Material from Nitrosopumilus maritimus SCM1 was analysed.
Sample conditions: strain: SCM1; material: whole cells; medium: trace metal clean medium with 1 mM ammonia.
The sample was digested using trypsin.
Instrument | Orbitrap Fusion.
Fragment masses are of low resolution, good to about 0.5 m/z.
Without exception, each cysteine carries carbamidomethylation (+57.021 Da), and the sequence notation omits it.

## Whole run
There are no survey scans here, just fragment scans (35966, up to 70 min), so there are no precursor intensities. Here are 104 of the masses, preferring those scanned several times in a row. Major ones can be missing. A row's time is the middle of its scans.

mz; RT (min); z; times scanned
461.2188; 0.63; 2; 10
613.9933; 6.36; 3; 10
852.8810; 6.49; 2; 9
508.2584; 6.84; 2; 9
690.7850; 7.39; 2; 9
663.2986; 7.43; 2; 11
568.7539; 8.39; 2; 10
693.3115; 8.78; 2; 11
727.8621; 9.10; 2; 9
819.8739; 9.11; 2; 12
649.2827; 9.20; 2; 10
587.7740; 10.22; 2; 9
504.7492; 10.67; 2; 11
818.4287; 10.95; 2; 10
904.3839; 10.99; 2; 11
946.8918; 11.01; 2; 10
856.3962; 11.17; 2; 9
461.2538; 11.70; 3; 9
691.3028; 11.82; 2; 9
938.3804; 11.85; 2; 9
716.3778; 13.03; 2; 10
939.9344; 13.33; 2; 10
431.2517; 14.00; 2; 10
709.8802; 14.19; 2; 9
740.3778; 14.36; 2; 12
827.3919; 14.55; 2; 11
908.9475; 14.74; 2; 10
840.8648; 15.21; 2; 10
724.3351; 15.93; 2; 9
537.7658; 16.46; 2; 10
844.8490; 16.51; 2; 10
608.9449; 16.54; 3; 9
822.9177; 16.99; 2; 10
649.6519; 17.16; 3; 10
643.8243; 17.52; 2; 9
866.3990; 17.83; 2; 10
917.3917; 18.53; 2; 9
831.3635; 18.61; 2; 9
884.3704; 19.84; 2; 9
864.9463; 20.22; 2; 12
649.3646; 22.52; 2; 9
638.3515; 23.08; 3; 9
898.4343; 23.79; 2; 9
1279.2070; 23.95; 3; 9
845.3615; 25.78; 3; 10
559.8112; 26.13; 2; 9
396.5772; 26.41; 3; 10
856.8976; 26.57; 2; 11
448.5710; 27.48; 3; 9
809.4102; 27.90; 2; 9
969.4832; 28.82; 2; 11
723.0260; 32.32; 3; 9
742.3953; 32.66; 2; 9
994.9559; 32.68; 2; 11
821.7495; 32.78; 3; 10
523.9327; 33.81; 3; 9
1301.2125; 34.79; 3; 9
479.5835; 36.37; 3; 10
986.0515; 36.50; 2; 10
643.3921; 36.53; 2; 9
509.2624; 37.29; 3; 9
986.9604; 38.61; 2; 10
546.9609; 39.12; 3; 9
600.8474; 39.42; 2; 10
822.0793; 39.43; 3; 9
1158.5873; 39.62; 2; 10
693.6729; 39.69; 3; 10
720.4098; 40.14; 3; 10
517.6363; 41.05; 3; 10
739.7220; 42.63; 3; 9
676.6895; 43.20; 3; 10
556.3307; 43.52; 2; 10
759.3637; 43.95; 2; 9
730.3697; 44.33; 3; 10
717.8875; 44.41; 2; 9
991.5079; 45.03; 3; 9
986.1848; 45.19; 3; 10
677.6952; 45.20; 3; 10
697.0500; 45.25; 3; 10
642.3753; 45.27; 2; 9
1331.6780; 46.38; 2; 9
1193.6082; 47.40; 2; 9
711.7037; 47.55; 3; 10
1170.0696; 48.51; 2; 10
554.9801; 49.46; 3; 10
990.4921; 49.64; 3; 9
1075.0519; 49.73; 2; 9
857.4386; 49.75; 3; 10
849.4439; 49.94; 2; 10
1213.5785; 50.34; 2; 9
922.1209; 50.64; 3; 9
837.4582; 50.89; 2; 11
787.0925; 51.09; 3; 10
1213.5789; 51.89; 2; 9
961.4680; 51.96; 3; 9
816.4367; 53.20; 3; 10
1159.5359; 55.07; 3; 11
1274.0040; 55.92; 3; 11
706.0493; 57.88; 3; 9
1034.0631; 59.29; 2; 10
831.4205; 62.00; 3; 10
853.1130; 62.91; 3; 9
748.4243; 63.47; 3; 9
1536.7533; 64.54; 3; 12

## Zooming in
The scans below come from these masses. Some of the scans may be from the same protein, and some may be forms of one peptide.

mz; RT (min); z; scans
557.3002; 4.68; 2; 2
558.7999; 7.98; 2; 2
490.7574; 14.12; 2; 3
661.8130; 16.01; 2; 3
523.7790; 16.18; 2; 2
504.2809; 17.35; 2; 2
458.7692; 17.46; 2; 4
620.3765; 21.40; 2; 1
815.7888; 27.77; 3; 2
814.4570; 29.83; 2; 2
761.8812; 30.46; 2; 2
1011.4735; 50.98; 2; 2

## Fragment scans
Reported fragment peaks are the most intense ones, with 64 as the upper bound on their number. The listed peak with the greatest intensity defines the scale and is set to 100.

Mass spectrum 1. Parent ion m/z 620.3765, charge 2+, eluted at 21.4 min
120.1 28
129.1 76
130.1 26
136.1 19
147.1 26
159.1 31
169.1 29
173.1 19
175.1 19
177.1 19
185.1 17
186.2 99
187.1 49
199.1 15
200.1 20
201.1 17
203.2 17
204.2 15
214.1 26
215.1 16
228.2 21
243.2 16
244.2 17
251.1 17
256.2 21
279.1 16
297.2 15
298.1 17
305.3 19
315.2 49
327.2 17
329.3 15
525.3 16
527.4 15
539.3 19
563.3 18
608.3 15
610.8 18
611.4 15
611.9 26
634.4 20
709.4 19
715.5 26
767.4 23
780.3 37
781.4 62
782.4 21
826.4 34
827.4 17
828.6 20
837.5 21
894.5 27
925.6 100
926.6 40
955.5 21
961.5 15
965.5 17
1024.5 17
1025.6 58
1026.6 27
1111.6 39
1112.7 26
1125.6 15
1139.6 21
Fragment assignments:
m/z 175.1: y1
m/z 715.5: y7
m/z 828.6: y8
m/z 925.6: y9
m/z 1111.6: y11
m/z 186.2: b2
m/z 315.2: b3
m/z 525.3: b5
m/z 169.1: b2-NH3
m/z 297.2: b3-H2O
m/z 298.1: b3-NH3
m/z 611.4: prec-H2O^2+
m/z 926.6: y9 13C
m/z 1112.7: y11 13C
Top candidate: KGEPIGVAVTIR (confidence 0.99)
From: Large ribosomal subunit protein uL5 (rpl5, A9A5I2)

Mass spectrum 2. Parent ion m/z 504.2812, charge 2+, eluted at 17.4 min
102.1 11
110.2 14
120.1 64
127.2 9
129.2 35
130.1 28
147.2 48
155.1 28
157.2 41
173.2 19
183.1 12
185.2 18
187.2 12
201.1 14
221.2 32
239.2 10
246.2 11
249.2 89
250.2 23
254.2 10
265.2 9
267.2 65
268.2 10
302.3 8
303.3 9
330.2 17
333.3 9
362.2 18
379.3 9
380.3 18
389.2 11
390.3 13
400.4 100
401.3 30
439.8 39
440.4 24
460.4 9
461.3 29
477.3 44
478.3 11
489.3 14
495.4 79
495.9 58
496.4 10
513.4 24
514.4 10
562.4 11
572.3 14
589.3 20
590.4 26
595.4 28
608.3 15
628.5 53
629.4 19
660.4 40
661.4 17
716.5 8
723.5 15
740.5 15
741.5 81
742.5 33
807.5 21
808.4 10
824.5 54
Fragment assignments:
m/z 147.2: y1
m/z 246.2: y2
m/z 303.3: y3
m/z 400.4: y4
m/z 513.4: y5
m/z 628.5: y6
m/z 741.5: y7
m/z 439.8: y8^2+
m/z 267.2: b2
m/z 380.3: b3
m/z 608.3: b5
m/z 129.2: y1-H2O
m/z 249.2: b2-H2O
m/z 362.2: b3-H2O
m/z 477.3: b4-H2O
m/z 590.4: b5-H2O
m/z 102.1: a1
m/z 239.2: a2
m/z 495.4: prec-H2O^2+
m/z 110.2: imm. H
m/z 401.3: y4 13C
m/z 478.3: b4-H2O 13C
m/z 514.4: y5 13C
m/z 629.4: y6 13C
m/z 742.5: y7 13C
Top candidate: EHIDIPGVK (confidence 0.99)
From: Large ribosomal subunit protein uL5 (rpl5, A9A5I2)

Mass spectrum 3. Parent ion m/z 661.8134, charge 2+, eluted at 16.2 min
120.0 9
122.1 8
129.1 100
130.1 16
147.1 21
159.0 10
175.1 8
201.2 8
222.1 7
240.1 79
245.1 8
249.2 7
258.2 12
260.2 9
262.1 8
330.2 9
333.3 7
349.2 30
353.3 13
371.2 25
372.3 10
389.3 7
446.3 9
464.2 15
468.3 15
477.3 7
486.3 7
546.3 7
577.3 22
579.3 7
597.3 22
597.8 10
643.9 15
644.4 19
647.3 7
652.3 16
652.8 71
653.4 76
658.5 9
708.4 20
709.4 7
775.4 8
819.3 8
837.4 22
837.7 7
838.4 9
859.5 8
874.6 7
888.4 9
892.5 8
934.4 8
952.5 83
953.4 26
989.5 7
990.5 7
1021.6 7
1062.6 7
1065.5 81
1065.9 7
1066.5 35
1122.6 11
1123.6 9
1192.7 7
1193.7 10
Fragment assignments:
m/z 147.1: y1
m/z 262.1: y2
m/z 349.2: y3
m/z 464.2: y4
m/z 577.3: y5
m/z 708.4: y6
m/z 837.4: y7
m/z 952.5: y8
m/z 1065.5: y9
m/z 1193.7: y10
m/z 258.2: b2
m/z 371.2: b3
m/z 486.3: b4
m/z 859.5: b7
m/z 129.1: y1-H2O
m/z 245.1: y2-NH3
m/z 446.3: y4-H2O
m/z 934.4: y8-H2O
m/z 240.1: b2-H2O
m/z 353.3: b3-H2O
m/z 468.3: b4-H2O
m/z 597.3: b5-H2O or y10^2+
m/z 652.8: prec-H2O^2+
m/z 709.4: y6 13C
m/z 953.4: y8 13C
Top candidate: EKIDEMLDSDK (confidence 0.99)
From: LAO/AO transport system ATPase (Nmar_0955, A9A2E0)

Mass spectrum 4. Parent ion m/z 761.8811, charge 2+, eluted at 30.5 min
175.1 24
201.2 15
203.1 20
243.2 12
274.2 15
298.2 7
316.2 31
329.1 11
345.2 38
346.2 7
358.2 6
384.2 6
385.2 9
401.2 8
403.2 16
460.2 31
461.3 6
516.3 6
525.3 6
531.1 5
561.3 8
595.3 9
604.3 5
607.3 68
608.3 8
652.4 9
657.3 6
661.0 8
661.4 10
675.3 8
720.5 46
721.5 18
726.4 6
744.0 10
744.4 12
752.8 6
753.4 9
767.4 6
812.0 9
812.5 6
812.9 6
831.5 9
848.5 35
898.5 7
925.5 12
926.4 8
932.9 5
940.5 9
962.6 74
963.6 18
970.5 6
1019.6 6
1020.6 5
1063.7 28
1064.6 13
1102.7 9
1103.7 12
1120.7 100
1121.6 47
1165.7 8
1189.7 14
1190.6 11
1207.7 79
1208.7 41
Fragment assignments:
m/z 274.2: y2
m/z 345.2: y3
m/z 607.3: y5
m/z 720.5: y6
m/z 848.5: y7
m/z 962.6: y8
m/z 1063.7: y9
m/z 1120.7: y10
m/z 1207.7: y11
m/z 604.3: y11^2+
m/z 661.0: y12^2+
m/z 203.1: b2
m/z 316.2: b3
m/z 403.2: b4
m/z 561.3: b6
m/z 675.3: b7
m/z 831.5: y7-NH3
m/z 1102.7: y10-H2O
m/z 1103.7: y10-NH3
m/z 1189.7: y11-H2O
m/z 595.3: y11-H2O^2+
m/z 298.2: b3-H2O
m/z 385.2: b4-H2O
m/z 657.3: b7-H2O
m/z 898.5: b9-H2O
m/z 175.1: a2 or y1
m/z 460.2: b5 or y4
m/z 752.8: prec-H2O^2+
m/z 608.3: y5 13C
m/z 721.5: y6 13C
m/z 963.6: y8 13C
m/z 1064.6: y9 13C
m/z 1121.6: y10 13C
m/z 1208.7: y11 13C
Top candidate: SDLSGTNQLFDAVR (confidence 0.99)
From: LAO/AO transport system ATPase (Nmar_0955, A9A2E0)

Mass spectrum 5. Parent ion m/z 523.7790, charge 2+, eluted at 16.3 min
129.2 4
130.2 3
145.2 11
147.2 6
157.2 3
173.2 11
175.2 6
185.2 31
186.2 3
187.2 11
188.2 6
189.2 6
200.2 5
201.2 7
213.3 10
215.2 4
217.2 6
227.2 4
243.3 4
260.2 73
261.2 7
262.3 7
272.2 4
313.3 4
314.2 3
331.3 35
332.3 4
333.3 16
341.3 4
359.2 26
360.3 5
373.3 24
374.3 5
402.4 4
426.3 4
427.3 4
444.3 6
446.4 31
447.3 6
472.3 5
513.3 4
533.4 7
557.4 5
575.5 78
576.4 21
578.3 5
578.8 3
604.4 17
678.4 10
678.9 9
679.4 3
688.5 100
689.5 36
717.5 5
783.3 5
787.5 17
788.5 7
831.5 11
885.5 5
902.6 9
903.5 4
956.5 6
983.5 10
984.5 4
Fragment assignments:
m/z 175.2: y1
m/z 262.3: y2
m/z 333.3: y3
m/z 446.4: y4
m/z 575.5: y5
m/z 688.5: y6
m/z 787.5: y7
m/z 902.6: y8
m/z 145.2: b2
m/z 260.2: b3
m/z 359.2: b4
m/z 472.3: b5
m/z 157.2: y1-H2O
m/z 557.4: y5-H2O
m/z 885.5: y8-NH3
m/z 341.3: b4-H2O
m/z 331.3: a4
m/z 444.3: a5
m/z 360.3: b4 13C
m/z 447.3: y4 13C
m/z 576.4: y5 13C
m/z 689.5: y6 13C
m/z 788.5: y7 13C
m/z 903.5: y8 13C
Top candidate: SGDVIEIASR (confidence 0.99)
From: Large ribosomal subunit protein uL5 (rpl5, A9A5I2)

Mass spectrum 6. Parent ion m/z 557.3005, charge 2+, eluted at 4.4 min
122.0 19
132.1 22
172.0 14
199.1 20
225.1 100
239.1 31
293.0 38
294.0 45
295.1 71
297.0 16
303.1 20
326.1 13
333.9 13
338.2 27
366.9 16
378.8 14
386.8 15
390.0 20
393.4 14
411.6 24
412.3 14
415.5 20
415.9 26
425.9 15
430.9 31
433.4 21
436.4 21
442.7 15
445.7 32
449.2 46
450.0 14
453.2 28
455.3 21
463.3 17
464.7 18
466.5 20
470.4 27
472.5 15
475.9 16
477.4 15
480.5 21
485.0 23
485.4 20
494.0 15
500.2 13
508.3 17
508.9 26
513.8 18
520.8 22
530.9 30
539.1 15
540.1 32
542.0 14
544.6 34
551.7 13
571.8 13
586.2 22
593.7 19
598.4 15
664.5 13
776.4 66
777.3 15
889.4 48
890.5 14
Fragment assignments:
m/z 776.4: y7
m/z 889.4: y8
m/z 445.7: y8^2+
m/z 513.8: y9^2+
m/z 225.1: b2
m/z 338.2: b3
m/z 777.3: y7 13C
m/z 890.5: y8 13C
Top candidate: SHIITSQEAK (confidence 0.80) / something unlisted (confidence 0.20)
From: Large ribosomal subunit protein uL5 (rpl5, A9A5I2), if the peptide is right

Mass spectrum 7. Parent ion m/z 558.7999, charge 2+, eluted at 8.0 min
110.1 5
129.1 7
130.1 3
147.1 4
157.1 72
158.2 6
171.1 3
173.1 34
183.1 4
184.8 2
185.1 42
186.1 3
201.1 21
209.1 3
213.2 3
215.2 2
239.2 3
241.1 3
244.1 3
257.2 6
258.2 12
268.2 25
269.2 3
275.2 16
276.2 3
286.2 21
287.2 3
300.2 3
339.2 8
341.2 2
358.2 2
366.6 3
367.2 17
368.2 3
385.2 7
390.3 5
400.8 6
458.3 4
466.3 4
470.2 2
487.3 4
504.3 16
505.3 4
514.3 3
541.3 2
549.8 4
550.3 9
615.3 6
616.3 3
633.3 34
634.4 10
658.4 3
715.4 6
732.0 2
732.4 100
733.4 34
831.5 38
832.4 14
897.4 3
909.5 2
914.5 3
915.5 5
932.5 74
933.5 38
Fragment assignments:
m/z 147.1: y1
m/z 275.2: y2
m/z 390.3: y3
m/z 504.3: y4
m/z 633.3: y5
m/z 732.4: y6
m/z 831.5: y7
m/z 932.5: y8
m/z 185.1: b2
m/z 286.2: b3
m/z 385.2: b4
m/z 129.1: y1-H2O
m/z 257.2: y2-H2O
m/z 487.3: y4-NH3
m/z 615.3: y5-H2O
m/z 715.4: y6-NH3
m/z 914.5: y8-H2O
m/z 915.5: y8-NH3
m/z 268.2: b3-H2O
m/z 466.3: b5-H2O
m/z 157.1: a2
m/z 258.2: a3 or y2-NH3
m/z 505.3: y4 13C
m/z 634.4: y5 13C
m/z 733.4: y6 13C
m/z 832.4: y7 13C
m/z 933.5: y8 13C
Top candidate: AITVVENDQK (confidence 0.99)
From: LAO/AO transport system ATPase (Nmar_0955, A9A2E0)

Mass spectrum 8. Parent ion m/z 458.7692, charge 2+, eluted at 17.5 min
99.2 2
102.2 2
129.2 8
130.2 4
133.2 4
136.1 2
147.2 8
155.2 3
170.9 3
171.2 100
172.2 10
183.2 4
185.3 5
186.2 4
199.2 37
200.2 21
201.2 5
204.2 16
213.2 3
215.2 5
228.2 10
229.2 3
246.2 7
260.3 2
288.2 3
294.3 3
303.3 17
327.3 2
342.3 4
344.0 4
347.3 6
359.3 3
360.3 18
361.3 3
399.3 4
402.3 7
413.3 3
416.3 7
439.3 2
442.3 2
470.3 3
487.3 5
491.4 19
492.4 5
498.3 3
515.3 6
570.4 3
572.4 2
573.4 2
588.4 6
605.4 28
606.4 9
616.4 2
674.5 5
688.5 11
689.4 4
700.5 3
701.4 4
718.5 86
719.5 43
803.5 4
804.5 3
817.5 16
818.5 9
Fragment assignments:
m/z 147.2: y1
m/z 204.2: y2
m/z 303.3: y3
m/z 360.3: y4
m/z 491.4: y5
m/z 605.4: y6
m/z 718.5: y7
m/z 817.5: y8
m/z 199.2: b2
m/z 129.2: y1-H2O
m/z 342.3: y4-H2O
m/z 588.4: y6-NH3
m/z 700.5: y7-H2O
m/z 701.4: y7-NH3
m/z 294.3: b3-H2O
m/z 171.2: a2
m/z 361.3: y4 13C
m/z 492.4: y5 13C
m/z 606.4: y6 13C
m/z 719.5: y7 13C
m/z 818.5: y8 13C
Top candidate: VVLNMGVGK (confidence 0.99)
From: Large ribosomal subunit protein uL5 (rpl5, A9A5I2)

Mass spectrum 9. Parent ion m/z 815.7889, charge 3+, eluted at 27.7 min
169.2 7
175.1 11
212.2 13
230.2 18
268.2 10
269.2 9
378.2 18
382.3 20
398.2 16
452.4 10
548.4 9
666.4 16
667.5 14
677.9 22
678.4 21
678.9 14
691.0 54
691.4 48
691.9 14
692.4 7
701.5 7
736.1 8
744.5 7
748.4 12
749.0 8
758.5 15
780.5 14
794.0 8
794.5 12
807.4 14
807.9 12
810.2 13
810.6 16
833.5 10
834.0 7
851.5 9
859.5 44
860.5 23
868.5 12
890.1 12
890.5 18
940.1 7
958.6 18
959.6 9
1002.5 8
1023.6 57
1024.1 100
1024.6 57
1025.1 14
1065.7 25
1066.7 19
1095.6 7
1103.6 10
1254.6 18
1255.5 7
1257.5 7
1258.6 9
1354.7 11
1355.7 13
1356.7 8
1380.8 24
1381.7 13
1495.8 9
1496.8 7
Fragment assignments:
m/z 175.1: y1
m/z 701.5: y7
m/z 758.5: y8
m/z 859.5: y9
m/z 958.6: y10
m/z 1095.6: y11
m/z 548.4: y11^2+
m/z 1380.8: y14
m/z 691.0: y14^2+
m/z 1495.8: y15
m/z 748.4: y15^2+
m/z 890.1: y18^2+
m/z 1023.6: y21^2+
m/z 780.5: b8
m/z 851.5: b9
m/z 1065.7: b11
m/z 744.5: b15^2+
m/z 794.0: b16^2+
m/z 382.3: b4-H2O
m/z 833.5: y17^2+ or b9-H2O
m/z 810.2: prec-H2O^3+
m/z 860.5: y9 13C
m/z 959.6: y10 13C
m/z 1066.7: b11 13C
m/z 1381.7: y14 13C
m/z 1496.8: y15 13C
Top candidate: LGTKPAVLAVDPTSHVTGGAILGDR (confidence 0.99)
From: LAO/AO transport system ATPase (Nmar_0955, A9A2E0)

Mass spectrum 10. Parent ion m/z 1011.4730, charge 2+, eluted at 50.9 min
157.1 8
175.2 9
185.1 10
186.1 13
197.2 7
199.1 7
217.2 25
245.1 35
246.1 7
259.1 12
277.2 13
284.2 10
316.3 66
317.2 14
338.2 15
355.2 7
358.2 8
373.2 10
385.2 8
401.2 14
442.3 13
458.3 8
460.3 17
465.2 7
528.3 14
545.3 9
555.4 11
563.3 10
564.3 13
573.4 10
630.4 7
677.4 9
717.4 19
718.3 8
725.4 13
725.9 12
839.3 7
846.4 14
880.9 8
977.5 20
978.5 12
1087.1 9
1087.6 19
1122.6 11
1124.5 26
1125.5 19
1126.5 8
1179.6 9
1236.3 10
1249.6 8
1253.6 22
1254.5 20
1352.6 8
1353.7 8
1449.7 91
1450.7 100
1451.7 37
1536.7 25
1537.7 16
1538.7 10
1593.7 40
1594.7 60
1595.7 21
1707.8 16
Fragment assignments:
m/z 175.2: y1
m/z 338.2: y2
m/z 630.4: y4
m/z 717.4: y5
m/z 846.4: y6
m/z 977.5: y7
m/z 1124.5: y8
m/z 1253.6: y9
m/z 1352.6: y10
m/z 1449.7: y11
m/z 725.4: y11^2+
m/z 1536.7: y12
m/z 1593.7: y13
m/z 245.1: b2
m/z 316.3: b3
m/z 573.4: b6
m/z 157.1: y1-H2O
m/z 555.4: b6-H2O
m/z 217.2: a2
m/z 401.2: a4
m/z 458.3: a5
m/z 545.3: a6
m/z 718.3: y5 13C
m/z 978.5: y7 13C
m/z 1125.5: y8 13C
m/z 1254.5: y9 13C
m/z 1353.7: y10 13C
m/z 1450.7: y11 13C
Top candidate: MLALGSPVEFMESYEYR (confidence 0.99)
From: tRNA-guanine(15) transglycosylase (tgtA, A9A4X8)

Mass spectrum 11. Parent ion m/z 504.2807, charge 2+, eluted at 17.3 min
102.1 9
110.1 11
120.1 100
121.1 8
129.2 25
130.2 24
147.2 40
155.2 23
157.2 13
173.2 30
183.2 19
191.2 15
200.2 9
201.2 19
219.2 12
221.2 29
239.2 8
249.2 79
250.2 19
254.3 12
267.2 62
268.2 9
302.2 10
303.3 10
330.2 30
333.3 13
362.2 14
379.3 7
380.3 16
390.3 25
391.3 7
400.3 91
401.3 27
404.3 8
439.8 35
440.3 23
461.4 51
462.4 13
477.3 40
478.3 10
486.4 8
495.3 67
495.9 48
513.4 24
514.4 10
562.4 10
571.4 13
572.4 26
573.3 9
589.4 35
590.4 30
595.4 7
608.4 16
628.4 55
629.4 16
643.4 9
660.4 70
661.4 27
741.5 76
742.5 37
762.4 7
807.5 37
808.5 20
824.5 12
The same precursor as scan 2 and at about the same time. The peaks in common include that scan's b5, y1, y3, y4, y5, y6, y7 and y8^2+.
Fragment assignments:
m/z 147.2: y1
m/z 303.3: y3
m/z 400.3: y4
m/z 513.4: y5
m/z 628.4: y6
m/z 741.5: y7
m/z 439.8: y8^2+
m/z 267.2: b2
m/z 380.3: b3
m/z 608.4: b5
m/z 762.4: b7
m/z 129.2: y1-H2O
m/z 249.2: b2-H2O
m/z 362.2: b3-H2O
m/z 477.3: b4-H2O
m/z 102.1: a1
m/z 239.2: a2
m/z 110.1: imm. H
m/z 401.3: y4 13C
m/z 478.3: b4-H2O 13C
m/z 514.4: y5 13C
m/z 629.4: y6 13C
m/z 742.5: y7 13C
Top candidate: EHIDIPGVK (confidence 0.99)
From: Large ribosomal subunit protein uL5 (rpl5, A9A5I2)

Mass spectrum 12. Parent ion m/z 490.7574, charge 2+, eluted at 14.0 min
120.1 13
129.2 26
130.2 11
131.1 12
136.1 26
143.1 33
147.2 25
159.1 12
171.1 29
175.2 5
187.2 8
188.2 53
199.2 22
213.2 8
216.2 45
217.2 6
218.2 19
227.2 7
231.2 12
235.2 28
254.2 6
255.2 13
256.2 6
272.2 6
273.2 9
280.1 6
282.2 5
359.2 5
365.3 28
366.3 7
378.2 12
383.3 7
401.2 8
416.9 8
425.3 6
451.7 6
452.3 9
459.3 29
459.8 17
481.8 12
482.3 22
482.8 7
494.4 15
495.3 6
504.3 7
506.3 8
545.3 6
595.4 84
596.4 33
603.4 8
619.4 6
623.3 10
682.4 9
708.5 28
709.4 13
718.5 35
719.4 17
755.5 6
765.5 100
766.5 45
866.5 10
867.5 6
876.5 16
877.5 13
Fragment assignments:
m/z 147.2: y1
m/z 218.2: y2
m/z 365.3: y3
m/z 494.4: y4
m/z 595.4: y5
m/z 708.5: y6
m/z 765.5: y7
m/z 383.3: y7^2+
m/z 866.5: y8
m/z 216.2: b2
m/z 273.2: b3
m/z 129.2: y1-H2O
m/z 199.2: b2-NH3
m/z 255.2: b3-H2O
m/z 188.2: a2
m/z 459.3: a5
m/z 481.8: prec-H2O^2+
m/z 120.1: imm. F
m/z 366.3: y3 13C
m/z 495.3: y4 13C
m/z 596.4: y5 13C
m/z 709.4: y6 13C
m/z 766.5: y7 13C
m/z 867.5: y8 13C
Top candidate: NTGITEFAK (confidence 0.99)
From: LAO/AO transport system ATPase (Nmar_0955, A9A2E0)

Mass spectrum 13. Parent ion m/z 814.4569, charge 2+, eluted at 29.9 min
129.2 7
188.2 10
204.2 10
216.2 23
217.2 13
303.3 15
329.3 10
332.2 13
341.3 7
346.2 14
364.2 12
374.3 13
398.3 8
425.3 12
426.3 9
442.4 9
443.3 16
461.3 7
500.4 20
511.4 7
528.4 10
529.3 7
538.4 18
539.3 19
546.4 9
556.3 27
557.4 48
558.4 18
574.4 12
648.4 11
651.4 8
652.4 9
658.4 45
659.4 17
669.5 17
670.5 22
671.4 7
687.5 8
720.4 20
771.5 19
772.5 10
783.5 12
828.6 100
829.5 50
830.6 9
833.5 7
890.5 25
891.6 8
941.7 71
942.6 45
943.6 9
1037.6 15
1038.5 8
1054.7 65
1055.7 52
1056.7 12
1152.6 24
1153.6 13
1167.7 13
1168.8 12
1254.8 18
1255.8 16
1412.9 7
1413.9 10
Fragment assignments:
m/z 204.2: y2
m/z 332.2: y4
m/z 500.4: y6
m/z 557.4: y7
m/z 658.4: y8
m/z 771.5: y9
m/z 828.6: y10
m/z 941.7: y11
m/z 1054.7: y12
m/z 1167.7: y13
m/z 1254.8: y14
m/z 1412.9: y16
m/z 216.2: b2
m/z 374.3: b4
m/z 461.3: b5
m/z 574.4: b6
m/z 687.5: b7
m/z 129.2: y1-H2O
m/z 539.3: y7-H2O
m/z 443.3: b5-H2O
m/z 556.3: b6-H2O
m/z 669.5: b7-H2O
m/z 670.5: b7-NH3
m/z 783.5: b8-NH3
m/z 188.2: a2
m/z 346.2: a4
m/z 546.4: a6
m/z 558.4: y7 13C
m/z 671.4: b7-NH3 13C
m/z 829.5: y10 13C
m/z 942.6: y11 13C
m/z 1055.7: y12 13C
m/z 1255.8: y14 13C
Top candidate: NTGTSIIIGITGPAGAGK (confidence 0.99)
From: LAO/AO transport system ATPase (Nmar_0955, A9A2E0)

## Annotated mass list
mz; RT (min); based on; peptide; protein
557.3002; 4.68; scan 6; SHIITSQEAK (uncertain); rpl5, if the peptide is right
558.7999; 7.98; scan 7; AITVVENDQK; LAO/AO transport system ATPase (A9A2E0)
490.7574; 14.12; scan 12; NTGITEFAK; LAO/AO transport system ATPase (A9A2E0)
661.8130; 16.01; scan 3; EKIDEMLDSDK; LAO/AO transport system ATPase (A9A2E0)
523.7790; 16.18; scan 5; SGDVIEIASR; rpl5
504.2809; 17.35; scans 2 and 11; EHIDIPGVK; rpl5
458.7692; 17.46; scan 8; VVLNMGVGK; rpl5
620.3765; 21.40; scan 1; KGEPIGVAVTIR; rpl5
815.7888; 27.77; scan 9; LGTKPAVLAVDPTSHVTGGAILGDR; LAO/AO transport system ATPase (A9A2E0)
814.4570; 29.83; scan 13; NTGTSIIIGITGPAGAGK; LAO/AO transport system ATPase (A9A2E0)
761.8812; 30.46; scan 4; SDLSGTNQLFDAVR; LAO/AO transport system ATPase (A9A2E0)
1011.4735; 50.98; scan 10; MLALGSPVEFMESYEYR; tgtA

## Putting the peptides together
- Scans 1, 2, 5, 8 and 11: 4 peptides of Large ribosomal subunit protein uL5 (rpl5, A9A5I2). These scans cover residues 17-35, 61-72 and 108-116 of its 173 residues. Scan 6 may belong here too.
- Scans 3, 4, 7, 9, 12 and 13: 6 peptides of LAO/AO transport system ATPase (Nmar_0955, A9A2E0). These scans cover residues 18-27, 39-56, 70-94, 190-203, 223-231 and 266-276 of its 305 residues.